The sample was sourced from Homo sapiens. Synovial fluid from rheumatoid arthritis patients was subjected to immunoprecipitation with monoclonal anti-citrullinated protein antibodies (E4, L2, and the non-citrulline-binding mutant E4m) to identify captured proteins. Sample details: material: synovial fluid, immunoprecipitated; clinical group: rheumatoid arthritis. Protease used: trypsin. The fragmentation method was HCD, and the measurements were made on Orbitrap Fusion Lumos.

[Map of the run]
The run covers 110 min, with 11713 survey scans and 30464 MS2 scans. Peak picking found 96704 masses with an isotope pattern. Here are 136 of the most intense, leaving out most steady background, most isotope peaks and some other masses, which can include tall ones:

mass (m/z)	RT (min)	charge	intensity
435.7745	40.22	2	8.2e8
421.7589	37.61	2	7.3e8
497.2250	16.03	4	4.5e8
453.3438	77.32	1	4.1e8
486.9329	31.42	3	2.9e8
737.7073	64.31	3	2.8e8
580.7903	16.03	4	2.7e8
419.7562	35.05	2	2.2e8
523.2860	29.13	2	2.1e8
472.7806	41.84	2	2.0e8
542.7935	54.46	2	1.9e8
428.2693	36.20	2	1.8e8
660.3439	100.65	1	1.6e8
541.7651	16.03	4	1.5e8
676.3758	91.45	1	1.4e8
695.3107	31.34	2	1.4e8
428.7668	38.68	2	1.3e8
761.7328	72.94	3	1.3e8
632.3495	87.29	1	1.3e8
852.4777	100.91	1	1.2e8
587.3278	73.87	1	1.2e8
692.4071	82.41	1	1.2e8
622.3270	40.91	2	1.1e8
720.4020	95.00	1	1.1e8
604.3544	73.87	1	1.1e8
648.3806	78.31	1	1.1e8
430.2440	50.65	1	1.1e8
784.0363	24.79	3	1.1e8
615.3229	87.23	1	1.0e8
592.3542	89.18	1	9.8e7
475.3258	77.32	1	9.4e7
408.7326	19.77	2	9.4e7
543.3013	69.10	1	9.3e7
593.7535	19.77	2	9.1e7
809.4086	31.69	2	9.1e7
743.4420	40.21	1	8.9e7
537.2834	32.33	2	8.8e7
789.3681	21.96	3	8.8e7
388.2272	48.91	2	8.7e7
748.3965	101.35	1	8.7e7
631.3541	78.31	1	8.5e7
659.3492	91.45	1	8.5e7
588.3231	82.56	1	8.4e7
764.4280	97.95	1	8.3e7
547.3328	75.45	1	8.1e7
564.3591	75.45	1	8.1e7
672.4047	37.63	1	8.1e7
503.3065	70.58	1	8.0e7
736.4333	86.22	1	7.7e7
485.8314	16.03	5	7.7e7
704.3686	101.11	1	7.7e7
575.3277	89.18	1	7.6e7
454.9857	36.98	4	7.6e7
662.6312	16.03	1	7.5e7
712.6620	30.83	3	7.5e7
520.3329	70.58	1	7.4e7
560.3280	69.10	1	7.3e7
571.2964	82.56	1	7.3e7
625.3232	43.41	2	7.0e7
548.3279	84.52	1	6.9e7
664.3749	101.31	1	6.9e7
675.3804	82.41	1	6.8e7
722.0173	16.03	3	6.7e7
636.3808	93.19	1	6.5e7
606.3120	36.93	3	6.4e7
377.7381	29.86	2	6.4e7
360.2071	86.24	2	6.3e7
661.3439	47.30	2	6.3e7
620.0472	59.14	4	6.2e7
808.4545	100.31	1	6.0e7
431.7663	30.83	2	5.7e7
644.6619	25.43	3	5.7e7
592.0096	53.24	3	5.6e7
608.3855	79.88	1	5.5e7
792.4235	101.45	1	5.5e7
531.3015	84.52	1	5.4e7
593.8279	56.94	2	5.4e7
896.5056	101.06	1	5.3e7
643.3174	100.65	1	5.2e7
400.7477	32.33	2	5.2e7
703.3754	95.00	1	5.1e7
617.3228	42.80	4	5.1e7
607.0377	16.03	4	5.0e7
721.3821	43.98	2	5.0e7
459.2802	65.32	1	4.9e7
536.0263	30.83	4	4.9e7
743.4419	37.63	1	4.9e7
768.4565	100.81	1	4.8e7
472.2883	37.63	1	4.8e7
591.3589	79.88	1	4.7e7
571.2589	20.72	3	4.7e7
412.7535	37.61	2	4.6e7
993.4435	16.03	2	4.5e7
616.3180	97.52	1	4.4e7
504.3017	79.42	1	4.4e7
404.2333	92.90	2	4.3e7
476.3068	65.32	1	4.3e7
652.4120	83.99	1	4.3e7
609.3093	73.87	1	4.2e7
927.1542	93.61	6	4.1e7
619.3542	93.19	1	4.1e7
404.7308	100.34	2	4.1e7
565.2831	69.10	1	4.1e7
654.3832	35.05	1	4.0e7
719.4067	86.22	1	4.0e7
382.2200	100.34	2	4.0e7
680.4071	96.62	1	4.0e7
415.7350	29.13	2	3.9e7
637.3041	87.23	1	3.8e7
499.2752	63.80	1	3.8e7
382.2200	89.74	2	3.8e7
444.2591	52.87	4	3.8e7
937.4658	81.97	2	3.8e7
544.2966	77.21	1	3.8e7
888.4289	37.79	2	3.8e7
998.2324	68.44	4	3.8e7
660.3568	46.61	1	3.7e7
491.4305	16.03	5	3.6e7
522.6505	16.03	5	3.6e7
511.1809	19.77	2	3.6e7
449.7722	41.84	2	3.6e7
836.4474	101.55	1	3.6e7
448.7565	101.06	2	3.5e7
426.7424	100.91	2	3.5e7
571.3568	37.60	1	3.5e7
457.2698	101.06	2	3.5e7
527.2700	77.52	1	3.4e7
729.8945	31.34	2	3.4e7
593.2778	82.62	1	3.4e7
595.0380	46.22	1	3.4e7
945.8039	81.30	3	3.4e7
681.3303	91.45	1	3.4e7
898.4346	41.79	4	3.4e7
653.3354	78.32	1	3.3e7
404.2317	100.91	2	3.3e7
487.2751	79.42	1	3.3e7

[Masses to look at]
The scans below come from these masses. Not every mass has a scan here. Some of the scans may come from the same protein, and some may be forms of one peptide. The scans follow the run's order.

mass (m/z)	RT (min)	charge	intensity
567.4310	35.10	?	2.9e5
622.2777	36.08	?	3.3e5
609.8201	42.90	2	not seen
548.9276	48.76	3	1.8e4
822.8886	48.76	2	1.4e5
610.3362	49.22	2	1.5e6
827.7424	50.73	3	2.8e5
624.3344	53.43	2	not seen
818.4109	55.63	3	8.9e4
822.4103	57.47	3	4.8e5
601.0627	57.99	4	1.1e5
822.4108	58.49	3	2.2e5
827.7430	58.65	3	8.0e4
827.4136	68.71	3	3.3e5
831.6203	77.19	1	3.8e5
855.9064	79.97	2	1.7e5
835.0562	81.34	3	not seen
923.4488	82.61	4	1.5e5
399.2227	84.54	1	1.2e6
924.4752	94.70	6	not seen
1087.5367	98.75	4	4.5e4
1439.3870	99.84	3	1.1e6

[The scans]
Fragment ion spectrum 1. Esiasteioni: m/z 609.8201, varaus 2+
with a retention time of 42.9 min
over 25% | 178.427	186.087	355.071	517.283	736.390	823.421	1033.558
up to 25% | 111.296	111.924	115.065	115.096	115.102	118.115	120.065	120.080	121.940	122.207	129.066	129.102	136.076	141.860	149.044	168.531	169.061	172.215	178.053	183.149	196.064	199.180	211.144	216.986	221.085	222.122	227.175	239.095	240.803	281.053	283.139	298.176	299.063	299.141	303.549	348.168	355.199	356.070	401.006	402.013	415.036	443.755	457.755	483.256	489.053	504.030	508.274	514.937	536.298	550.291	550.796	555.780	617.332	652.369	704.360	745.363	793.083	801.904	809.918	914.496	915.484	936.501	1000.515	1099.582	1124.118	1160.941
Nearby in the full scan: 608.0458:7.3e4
Candidate sequences: {"GQPLSPEKYVT": "99%"}
Peak assignments: 120.065 -> y1, 136.076 -> Y immonium, 169.061 -> b2-NH3, 186.087 -> b2, 283.139 -> b3, 298.176 -> PLS internal, 355.199 -> PEK internal, 483.256 -> b5, 508.274 -> y9-H2O++, 517.283 -> y9++, 550.291 -> b10++, 550.796 -> b10++ isotope, 617.332 -> PEKYV internal, 652.369 -> PLSPEK internal, 736.390 -> y6, 823.421 -> y7, 936.501 -> y8, 1000.515 -> b9, 1033.558 -> y9, 1099.582 -> b10

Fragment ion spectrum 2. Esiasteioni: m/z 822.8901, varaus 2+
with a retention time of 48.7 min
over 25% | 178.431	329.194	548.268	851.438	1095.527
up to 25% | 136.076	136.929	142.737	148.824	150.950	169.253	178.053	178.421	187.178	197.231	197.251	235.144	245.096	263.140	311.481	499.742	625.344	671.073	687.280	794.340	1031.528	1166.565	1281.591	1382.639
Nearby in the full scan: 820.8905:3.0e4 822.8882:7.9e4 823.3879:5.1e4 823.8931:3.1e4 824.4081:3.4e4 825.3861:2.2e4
Candidate sequences: {"YVTS(+27.99)APM(+15.99)PEPQAPGR": "90%"}
Peak assignments: 136.076 -> Y immonium, 235.144 -> a2, 245.096 -> PM(+15.99) internal, 263.140 -> b2, 329.194 -> y3, 499.742 -> y9++, 548.268 -> y10++, 625.344 -> y6, 794.340 -> b7, 851.438 -> y8, 1031.528 -> y10-CH4SO, 1095.527 -> y10, 1166.565 -> y11, 1281.591 -> y12, 1382.639 -> y13

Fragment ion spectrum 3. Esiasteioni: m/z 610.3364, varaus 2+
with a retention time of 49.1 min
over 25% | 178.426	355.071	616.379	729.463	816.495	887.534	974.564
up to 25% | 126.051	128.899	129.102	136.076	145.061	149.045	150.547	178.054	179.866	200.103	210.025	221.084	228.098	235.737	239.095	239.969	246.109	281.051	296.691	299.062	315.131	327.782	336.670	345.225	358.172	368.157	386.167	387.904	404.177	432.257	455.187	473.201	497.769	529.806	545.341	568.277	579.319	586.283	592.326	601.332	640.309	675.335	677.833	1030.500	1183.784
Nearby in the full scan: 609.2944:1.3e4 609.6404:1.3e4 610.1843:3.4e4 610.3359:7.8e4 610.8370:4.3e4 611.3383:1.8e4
Candidate sequences: {"SGTSASLAISGLR": "99%"}
Peak assignments: 145.061 -> b2, 228.098 -> b3-H2O, 246.109 -> b3, 315.131 -> b4-H2O, 345.225 -> y3, 386.167 -> b5-H2O, 404.177 -> b5, 432.257 -> y4, 473.201 -> b6-H2O, 545.341 -> y5, 586.283 -> b7-H2O, 601.332 -> p-H2O++, 616.379 -> y6, 675.335 -> b8, 729.463 -> y7, 816.495 -> y8, 887.534 -> y9, 974.564 -> y10

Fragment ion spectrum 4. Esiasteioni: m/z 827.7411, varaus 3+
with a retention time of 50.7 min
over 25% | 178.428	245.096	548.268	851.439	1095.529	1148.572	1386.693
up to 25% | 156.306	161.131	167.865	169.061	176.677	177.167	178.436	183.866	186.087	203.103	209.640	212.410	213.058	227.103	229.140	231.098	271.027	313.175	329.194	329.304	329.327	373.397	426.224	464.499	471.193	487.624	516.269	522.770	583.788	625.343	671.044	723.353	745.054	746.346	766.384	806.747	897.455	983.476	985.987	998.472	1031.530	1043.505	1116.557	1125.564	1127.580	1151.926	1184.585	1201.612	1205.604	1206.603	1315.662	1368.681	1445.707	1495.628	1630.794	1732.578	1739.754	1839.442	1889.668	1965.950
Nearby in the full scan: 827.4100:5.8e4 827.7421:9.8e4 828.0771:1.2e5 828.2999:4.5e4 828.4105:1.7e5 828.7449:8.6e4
Candidate sequences: {"GQPLS(+27.99)PEKYVTSAPM(+15.99)PEPQAPGR": "40%"}
Peak assignments: 169.061 -> b2-NH3, 186.087 -> b2, 227.103 -> PE internal, 245.096 -> PM(+15.99) internal, 313.175 -> y6++, 329.194 -> y3, 426.224 -> y8++, 471.193 -> PM(+15.99)PE internal, 516.269 -> y10-CH4SO++, 548.268 -> y10++, 583.788 -> y11++, 625.343 -> y6, 851.439 -> y8, 985.987 -> y18++, 998.472 -> y9, 1031.530 -> y10-CH4SO, 1043.505 -> y19++, 1095.529 -> y10, 1127.580 -> b10, 1148.572 -> y21++, 1315.662 -> b12, 1368.681 -> b13-H2O, 1386.693 -> b13, 1630.794 -> b15

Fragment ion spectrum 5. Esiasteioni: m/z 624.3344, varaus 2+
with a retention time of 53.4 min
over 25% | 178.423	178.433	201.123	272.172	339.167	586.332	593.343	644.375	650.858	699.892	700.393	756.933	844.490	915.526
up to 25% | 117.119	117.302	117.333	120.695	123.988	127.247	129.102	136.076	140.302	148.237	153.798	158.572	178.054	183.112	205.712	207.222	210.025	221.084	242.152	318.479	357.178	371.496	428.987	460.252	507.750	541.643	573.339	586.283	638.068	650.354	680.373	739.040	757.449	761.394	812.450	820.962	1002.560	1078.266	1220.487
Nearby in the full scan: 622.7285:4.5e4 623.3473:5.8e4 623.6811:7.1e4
Relative to scan 3, the neutral mass is about 28.00 Da heavier. Moved by the same mass: scan 3's y4 to 460.252, y5 to 573.339, y6 to 644.375, y8 to 844.490, y9 to 915.526.
Candidate sequences: {"SGTSASLAIS(+27.99)GLR": "85%"}
Peak assignments: 460.252 -> y4, 573.339 -> y5, 586.283 -> b7-H2O, 644.375 -> y6, 844.490 -> y8, 915.526 -> y9, 1002.560 -> y10

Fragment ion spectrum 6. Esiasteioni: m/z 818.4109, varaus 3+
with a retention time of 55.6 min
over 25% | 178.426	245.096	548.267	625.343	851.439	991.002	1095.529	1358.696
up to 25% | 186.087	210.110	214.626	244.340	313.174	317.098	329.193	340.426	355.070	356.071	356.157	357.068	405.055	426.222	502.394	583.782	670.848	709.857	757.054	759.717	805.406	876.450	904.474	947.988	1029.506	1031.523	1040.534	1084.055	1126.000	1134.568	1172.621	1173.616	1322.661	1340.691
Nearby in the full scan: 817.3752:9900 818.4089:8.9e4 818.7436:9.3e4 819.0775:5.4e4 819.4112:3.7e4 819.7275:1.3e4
Relative to scan 2, this peptide measures about 808.45 Da heavier. The peaks in common include scan 2's y3, y6, y8, y10 and y10++.
Candidate sequences: {"GQPLSPEKYVTSAPM(+15.99)PEPQAPGR": "90%"}
Peak assignments: 186.087 -> b2, 245.096 -> PM(+15.99) internal, 313.174 -> y6++, 329.193 -> y3, 426.222 -> y8++, 548.267 -> y10++, 583.782 -> y11++, 625.343 -> y6, 670.848 -> b13-H2O++, 851.439 -> y8, 1029.506 -> y19++, 1031.523 -> y10-CH4SO, 1095.529 -> y10, 1134.568 -> y21++, 1340.691 -> b13-H2O, 1358.696 -> b13

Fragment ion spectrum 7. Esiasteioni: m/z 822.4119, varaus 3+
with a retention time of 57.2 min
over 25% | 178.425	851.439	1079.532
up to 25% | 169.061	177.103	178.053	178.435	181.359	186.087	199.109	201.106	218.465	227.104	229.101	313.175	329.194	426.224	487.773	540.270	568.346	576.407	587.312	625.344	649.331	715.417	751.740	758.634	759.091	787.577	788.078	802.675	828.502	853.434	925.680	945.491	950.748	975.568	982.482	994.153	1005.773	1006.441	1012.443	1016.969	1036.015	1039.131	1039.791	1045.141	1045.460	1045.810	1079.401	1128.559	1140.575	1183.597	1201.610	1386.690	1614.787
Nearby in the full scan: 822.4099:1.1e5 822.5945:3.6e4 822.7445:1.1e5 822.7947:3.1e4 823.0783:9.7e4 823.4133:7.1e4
Candidate sequences: {"GQPLSPEKYVTS(+27.99)APMPEPQAPGR": "20%", "GQPLS(+27.99)PEKYVTSAPMPEPQAPGR": "10%", "GQPLSPEKYVT(+27.99)SAPMPEPQAPGR": "5%"}
Too few site-determining ions to place the modification firmly.
Peak assignments for the leading candidate: 169.061 -> b2-NH3, 186.087 -> b2, 199.109 -> PE-CO internal, 201.106 -> PM-CO internal, 227.104 -> PE internal, 229.101 -> PM internal, 313.175 -> y6++, 329.194 -> y3, 426.224 -> y8++, 540.270 -> y10++, 625.344 -> y6, 649.331 -> b12-H2O++, 851.439 -> y8, 982.482 -> y9, 1079.532 -> y10, 1140.575 -> y21++, 1183.597 -> b11-NH3, 1386.690 -> b13, 1614.787 -> b15

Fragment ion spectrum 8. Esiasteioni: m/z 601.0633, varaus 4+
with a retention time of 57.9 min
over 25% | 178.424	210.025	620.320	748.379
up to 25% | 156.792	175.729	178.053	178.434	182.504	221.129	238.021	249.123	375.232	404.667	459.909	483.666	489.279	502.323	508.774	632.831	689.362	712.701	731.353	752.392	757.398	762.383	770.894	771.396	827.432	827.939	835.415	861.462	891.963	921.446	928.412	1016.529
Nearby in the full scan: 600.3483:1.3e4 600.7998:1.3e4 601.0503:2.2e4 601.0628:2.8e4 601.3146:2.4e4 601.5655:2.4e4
Candidate sequences: {"FTISRDNSKNTLYLQMNSLR": "90%"}
Peak assignments: 221.129 -> a2, 249.123 -> b2, 375.232 -> y3, 459.909 -> b12+++, 489.279 -> y4, 620.320 -> y5, 689.362 -> b12++, 731.353 -> y6-NH3, 748.379 -> y6, 762.383 -> b13-NH3++, 770.894 -> b13++, 771.396 -> b13++ isotope, 827.432 -> b14++, 827.939 -> b14++ isotope, 861.462 -> y7, 921.446 -> b8

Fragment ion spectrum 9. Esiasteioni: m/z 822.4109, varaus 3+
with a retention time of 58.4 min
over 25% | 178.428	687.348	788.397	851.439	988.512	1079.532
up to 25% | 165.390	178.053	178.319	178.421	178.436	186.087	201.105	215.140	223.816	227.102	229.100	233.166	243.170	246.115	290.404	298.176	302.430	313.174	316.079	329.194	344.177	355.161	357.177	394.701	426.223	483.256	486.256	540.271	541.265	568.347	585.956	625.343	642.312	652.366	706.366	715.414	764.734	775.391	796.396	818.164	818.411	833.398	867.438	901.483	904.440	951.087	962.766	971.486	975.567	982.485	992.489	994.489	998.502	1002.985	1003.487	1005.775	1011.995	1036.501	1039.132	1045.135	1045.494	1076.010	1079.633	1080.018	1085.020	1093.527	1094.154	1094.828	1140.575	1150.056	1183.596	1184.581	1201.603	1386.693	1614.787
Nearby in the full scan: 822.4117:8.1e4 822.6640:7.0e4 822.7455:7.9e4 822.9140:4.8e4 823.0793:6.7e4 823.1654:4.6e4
Candidate sequences: {"GQPLSPEKYVTS(+27.99)APMPEPQAPGR": "25%", "GQPLSPEKYVT(+27.99)SAPMPEPQAPGR": "10%"}
Too few site-determining ions to place the modification firmly.
Peak assignments for the leading candidate: 186.087 -> b2, 298.176 -> PLS internal, 313.174 -> y6++, 329.194 -> y3, 355.161 -> EPQ internal, 426.223 -> y8++, 483.256 -> b5, 540.271 -> y10++, 625.343 -> y6, 652.366 -> PLSPEK internal, 851.439 -> y8, 982.485 -> y9, 1079.532 -> y10, 1140.575 -> y21++, 1183.596 -> b11-NH3, 1386.693 -> b13, 1614.787 -> b15

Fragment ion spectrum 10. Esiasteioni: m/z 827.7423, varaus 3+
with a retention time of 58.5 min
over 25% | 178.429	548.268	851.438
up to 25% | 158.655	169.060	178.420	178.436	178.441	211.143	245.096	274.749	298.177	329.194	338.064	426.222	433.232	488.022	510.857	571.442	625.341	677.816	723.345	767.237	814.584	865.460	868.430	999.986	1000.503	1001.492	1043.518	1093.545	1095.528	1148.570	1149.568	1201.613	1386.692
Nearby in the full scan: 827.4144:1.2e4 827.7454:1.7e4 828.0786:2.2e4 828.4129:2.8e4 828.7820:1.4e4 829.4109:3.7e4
Candidate sequences: {"GQPLSPEKYVTS(+27.99)APM(+15.99)PEPQAPGR": "25%", "GQPLSPEKYVT(+27.99)SAPM(+15.99)PEPQAPGR": "15%"}
Too few site-determining ions to place the modification firmly.
Peak assignments for the leading candidate: 169.060 -> b2-NH3, 298.177 -> PLS internal, 329.194 -> y3, 426.222 -> y8++, 548.268 -> y10++, 625.341 -> y6, 851.438 -> y8, 999.986 -> y18++, 1000.503 -> b9, 1095.528 -> y10, 1148.570 -> y21++, 1386.692 -> b13

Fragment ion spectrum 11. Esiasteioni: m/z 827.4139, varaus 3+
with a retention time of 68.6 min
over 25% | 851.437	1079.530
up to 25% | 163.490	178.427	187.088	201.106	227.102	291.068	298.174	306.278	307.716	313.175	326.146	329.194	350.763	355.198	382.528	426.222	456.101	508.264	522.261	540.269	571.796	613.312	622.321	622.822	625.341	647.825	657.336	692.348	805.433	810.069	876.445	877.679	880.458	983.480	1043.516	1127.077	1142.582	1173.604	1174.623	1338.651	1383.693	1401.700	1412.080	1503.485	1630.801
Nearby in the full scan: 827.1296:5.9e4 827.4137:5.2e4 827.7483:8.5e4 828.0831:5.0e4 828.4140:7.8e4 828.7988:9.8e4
Candidate sequences: {"(+43.01)-GQPLSPEKYVTSAPMPEPQAPGR": "35%"}
Peak assignments: 227.102 -> PE internal, 298.174 -> PLS internal, 313.175 -> y6++, 326.146 -> b3, 329.194 -> y3, 355.198 -> PEK internal, 426.222 -> y8++, 522.261 -> b9++, 540.269 -> y10++, 571.796 -> b10++, 613.312 -> b11-H2O++, 622.321 -> b11++, 625.341 -> y6, 692.348 -> b13-H2O++, 851.437 -> y8, 880.458 -> b8, 1043.516 -> b9, 1079.530 -> y10, 1142.582 -> b10, 1338.651 -> y13, 1383.693 -> b13-H2O, 1401.700 -> b13

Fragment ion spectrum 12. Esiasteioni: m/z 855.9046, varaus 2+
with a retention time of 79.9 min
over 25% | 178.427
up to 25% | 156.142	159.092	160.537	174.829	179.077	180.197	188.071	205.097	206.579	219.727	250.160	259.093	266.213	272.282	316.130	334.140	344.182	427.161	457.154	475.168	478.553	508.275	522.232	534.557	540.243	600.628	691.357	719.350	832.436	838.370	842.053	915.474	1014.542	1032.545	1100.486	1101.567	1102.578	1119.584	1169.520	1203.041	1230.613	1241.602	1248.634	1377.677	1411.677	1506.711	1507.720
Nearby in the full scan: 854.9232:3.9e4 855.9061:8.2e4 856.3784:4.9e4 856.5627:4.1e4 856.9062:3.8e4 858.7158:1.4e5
Candidate sequences: {"YFAHSILTVSEEEW": "99%"}
Peak assignments: 159.092 -> W immonium, 205.097 -> y1, 316.130 -> y2-H2O, 334.140 -> y2, 475.168 -> SEEE internal, 691.357 -> a6, 719.350 -> b6, 832.436 -> b7, 915.474 -> b8-H2O, 1014.542 -> b9-H2O, 1032.545 -> b9, 1101.567 -> b10-H2O, 1102.578 -> b10-H2O isotope, 1119.584 -> b10, 1230.613 -> b11-H2O, 1248.634 -> b11, 1377.677 -> b12, 1506.711 -> b13, 1507.720 -> b13 isotope

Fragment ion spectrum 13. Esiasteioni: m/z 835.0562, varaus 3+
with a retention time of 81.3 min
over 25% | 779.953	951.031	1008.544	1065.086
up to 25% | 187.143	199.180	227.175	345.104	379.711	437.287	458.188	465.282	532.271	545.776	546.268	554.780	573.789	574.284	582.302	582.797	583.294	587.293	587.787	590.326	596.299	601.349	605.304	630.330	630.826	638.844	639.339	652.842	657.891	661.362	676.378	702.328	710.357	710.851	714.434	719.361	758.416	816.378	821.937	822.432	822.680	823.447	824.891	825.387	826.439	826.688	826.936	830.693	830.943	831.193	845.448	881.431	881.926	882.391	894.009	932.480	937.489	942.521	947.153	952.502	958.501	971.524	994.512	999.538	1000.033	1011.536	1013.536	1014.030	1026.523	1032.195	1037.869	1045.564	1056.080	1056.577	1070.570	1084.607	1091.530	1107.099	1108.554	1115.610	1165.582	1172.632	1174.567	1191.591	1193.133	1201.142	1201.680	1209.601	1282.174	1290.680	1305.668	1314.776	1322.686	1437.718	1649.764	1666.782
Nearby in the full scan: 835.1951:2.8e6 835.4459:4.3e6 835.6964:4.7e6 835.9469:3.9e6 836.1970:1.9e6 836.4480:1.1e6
Candidate sequences: {"KEPC(+57.02)HEAPQGSATAAEPQPGDPAR isolated at M+2": "20%", "DIPNM(+15.99)FMDSAGSVSKQFEGLADK": "5%"}
Different peptides fit this precursor.
Peak assignments for the leading candidate: 545.776 -> y11-H2O++, 546.268 -> y11-NH3++, 554.780 -> y11++, 596.299 -> y12-H2O++, 605.304 -> y12++, 1091.530 -> y11-NH3, 1108.554 -> y11, 1191.591 -> y12-H2O, 1209.601 -> y12

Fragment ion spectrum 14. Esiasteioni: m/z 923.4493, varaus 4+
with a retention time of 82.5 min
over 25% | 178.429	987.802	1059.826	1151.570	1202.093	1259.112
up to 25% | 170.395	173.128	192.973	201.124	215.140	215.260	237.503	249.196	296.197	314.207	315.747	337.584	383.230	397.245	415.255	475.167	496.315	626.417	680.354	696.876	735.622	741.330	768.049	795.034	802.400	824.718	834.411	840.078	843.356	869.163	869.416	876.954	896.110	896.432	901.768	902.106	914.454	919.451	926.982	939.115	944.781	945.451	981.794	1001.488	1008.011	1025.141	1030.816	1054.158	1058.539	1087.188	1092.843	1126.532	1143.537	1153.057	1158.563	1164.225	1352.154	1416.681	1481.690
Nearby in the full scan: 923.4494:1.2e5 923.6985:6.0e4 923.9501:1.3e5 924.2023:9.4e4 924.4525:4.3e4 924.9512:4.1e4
Candidate sequences: {"SILTVSEEEWNTGETYTC(+57.02)VVAHEALPNRVTER": "90%"}
Peak assignments: 173.128 -> a2, 201.124 -> b2, 215.140 -> LT internal, 296.197 -> b3-H2O, 314.207 -> b3, 397.245 -> b4-H2O, 415.255 -> b4, 475.167 -> SEEE internal, 496.315 -> b5-H2O, 696.876 -> y12++, 768.049 -> y20+++, 901.768 -> y23+++, 902.106 -> y23+++ isotope, 944.781 -> y24+++, 987.802 -> y25+++, 1008.011 -> y17++, 1030.816 -> y26+++, 1058.539 -> y18++, 1059.826 -> y27+++, 1092.843 -> y28+++, 1126.532 -> y29+++, 1151.570 -> y20++, 1164.225 -> y30+++, 1202.093 -> y21++, 1259.112 -> y22++, 1352.154 -> y23++, 1416.681 -> y24++

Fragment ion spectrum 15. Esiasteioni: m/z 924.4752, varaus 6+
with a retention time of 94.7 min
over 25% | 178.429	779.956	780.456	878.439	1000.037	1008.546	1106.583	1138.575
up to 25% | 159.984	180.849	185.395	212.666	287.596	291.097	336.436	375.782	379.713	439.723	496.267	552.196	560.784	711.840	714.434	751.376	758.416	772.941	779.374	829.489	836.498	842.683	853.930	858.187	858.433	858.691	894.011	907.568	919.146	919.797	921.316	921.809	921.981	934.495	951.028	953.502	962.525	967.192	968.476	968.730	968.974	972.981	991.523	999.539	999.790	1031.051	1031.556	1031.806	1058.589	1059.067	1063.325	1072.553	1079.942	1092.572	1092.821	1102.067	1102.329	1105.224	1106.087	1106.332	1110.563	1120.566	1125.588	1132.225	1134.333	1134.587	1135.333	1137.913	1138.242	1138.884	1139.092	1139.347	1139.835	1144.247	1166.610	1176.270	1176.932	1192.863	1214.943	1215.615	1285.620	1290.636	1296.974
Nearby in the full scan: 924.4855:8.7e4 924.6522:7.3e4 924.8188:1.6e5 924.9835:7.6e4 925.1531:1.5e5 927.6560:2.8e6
Candidate sequences: no reliable match

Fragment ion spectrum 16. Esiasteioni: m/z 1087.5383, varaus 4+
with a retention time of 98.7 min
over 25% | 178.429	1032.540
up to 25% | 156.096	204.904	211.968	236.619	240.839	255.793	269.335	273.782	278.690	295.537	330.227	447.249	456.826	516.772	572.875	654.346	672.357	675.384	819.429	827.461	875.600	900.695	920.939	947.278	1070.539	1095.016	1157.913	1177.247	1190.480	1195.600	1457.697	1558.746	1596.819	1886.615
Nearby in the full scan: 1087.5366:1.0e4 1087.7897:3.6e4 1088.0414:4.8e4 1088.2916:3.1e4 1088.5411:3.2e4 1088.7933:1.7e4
Candidate sequences: {"SSPSVTLFPPSSEELETNKATLVC(+57.02)TITDFYPGVVTVDW(+31.99)K": "35%"}
Peak assignments: 516.772 -> y9++, 654.346 -> b7-H2O, 672.357 -> b7, 819.429 -> b8, 1032.540 -> y9, 1195.600 -> y10, 1457.697 -> y12

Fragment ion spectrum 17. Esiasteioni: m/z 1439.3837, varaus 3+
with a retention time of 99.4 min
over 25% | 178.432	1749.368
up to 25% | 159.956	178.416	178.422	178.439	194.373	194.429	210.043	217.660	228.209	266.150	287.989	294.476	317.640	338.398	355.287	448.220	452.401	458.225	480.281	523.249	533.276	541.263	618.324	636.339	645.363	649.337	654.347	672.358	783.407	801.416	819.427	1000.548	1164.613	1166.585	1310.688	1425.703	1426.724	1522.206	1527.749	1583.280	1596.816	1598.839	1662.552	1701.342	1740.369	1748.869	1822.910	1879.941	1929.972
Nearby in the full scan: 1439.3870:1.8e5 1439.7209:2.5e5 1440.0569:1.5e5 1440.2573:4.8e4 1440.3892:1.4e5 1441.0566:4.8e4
Candidate sequences: {"SSPSVTLFPPSSEELETN(+0.98)KATLVC(+57.02)TITDFYPGVVTVDWK": "35%", "SSPSVTLFPPSSEELETNKATLVC(+57.02)TITDFYPGVVTVDWK isolated at M+1": "5%"}
The extra dalton could be deamidation or an isotope peak.
Peak assignments for the leading candidate: 448.220 -> y3, 458.225 -> b5, 541.263 -> b6-H2O, 645.363 -> PSVTLF internal, 654.347 -> b7-H2O, 672.358 -> b7, 801.416 -> b8-H2O, 819.427 -> b8, 1000.548 -> y9, 1310.688 -> y11, 1425.703 -> y12, 1740.369 -> y31-H2O++, 1749.368 -> y31++, 1822.910 -> y32++, 1929.972 -> y34++

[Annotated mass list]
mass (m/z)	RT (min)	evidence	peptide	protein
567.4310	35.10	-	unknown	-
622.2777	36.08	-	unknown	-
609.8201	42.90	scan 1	GQPLSPEKYVT	IGHM
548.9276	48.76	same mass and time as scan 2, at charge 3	YVTS(+27.99)APM(+15.99)PEPQAPGR	IGHM (or a close relative)
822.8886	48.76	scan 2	YVTS(+27.99)APM(+15.99)PEPQAPGR	IGHM (or a close relative)
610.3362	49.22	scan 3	SGTSASLAISGLR	IGLV1-47
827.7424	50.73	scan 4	GQPLS(+27.99)PEKYVTSAPM(+15.99)PEPQAPGR (only a guess)	IGHM, if the peptide is right
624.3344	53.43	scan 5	SGTSASLAIS(+27.99)GLR	IGLV1-47
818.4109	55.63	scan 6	GQPLSPEKYVTSAPM(+15.99)PEPQAPGR	IGHM
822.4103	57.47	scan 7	GQPLSPEKYVTS(+27.99)APMPEPQAPGR (only a guess)	IGHM, if the peptide is right
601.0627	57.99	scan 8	FTISRDNSKNTLYLQMNSLR	IGHV3-30-5 (or a close relative)
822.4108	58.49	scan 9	GQPLSPEKYVTS(+27.99)APMPEPQAPGR (only a guess)	IGHM, if the peptide is right
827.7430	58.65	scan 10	GQPLSPEKYVTS(+27.99)APM(+15.99)PEPQAPGR (only a guess)	IGHM, if the peptide is right
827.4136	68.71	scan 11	(+43.01)-GQPLSPEKYVTSAPMPEPQAPGR (only a guess)	IGHM, if the peptide is right
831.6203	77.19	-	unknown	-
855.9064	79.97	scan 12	YFAHSILTVSEEEW	IGHM (or a close relative)
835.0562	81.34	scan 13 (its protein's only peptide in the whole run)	KEPC(+57.02)HEAPQGSATAAEPQPGDPAR isolated at M+2 (only a guess)	SOX13, if the peptide is right (rests on one peptide)
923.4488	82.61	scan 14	SILTVSEEEWNTGETYTC(+57.02)VVAHEALPNRVTER	IGHM
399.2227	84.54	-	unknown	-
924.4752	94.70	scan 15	unknown	-
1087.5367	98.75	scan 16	SSPSVTLFPPSSEELETNKATLVC(+57.02)TITDFYPGVVTVDW(+31.99)K (only a guess)	-
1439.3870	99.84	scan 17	SSPSVTLFPPSSEELETN(+0.98)KATLVC(+57.02)TITDFYPGVVTVDWK (only a guess)	-

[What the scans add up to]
- Scans 1, 2, 6, 12 and 14: 5 peptides of Immunoglobulin heavy constant mu (IGHM, P01871). These scans cover residues 369-427 of its 474 residues. 2 of the peptides could also come from a close relative. Scans 4, 7, 9, 10 and 11 may belong here too.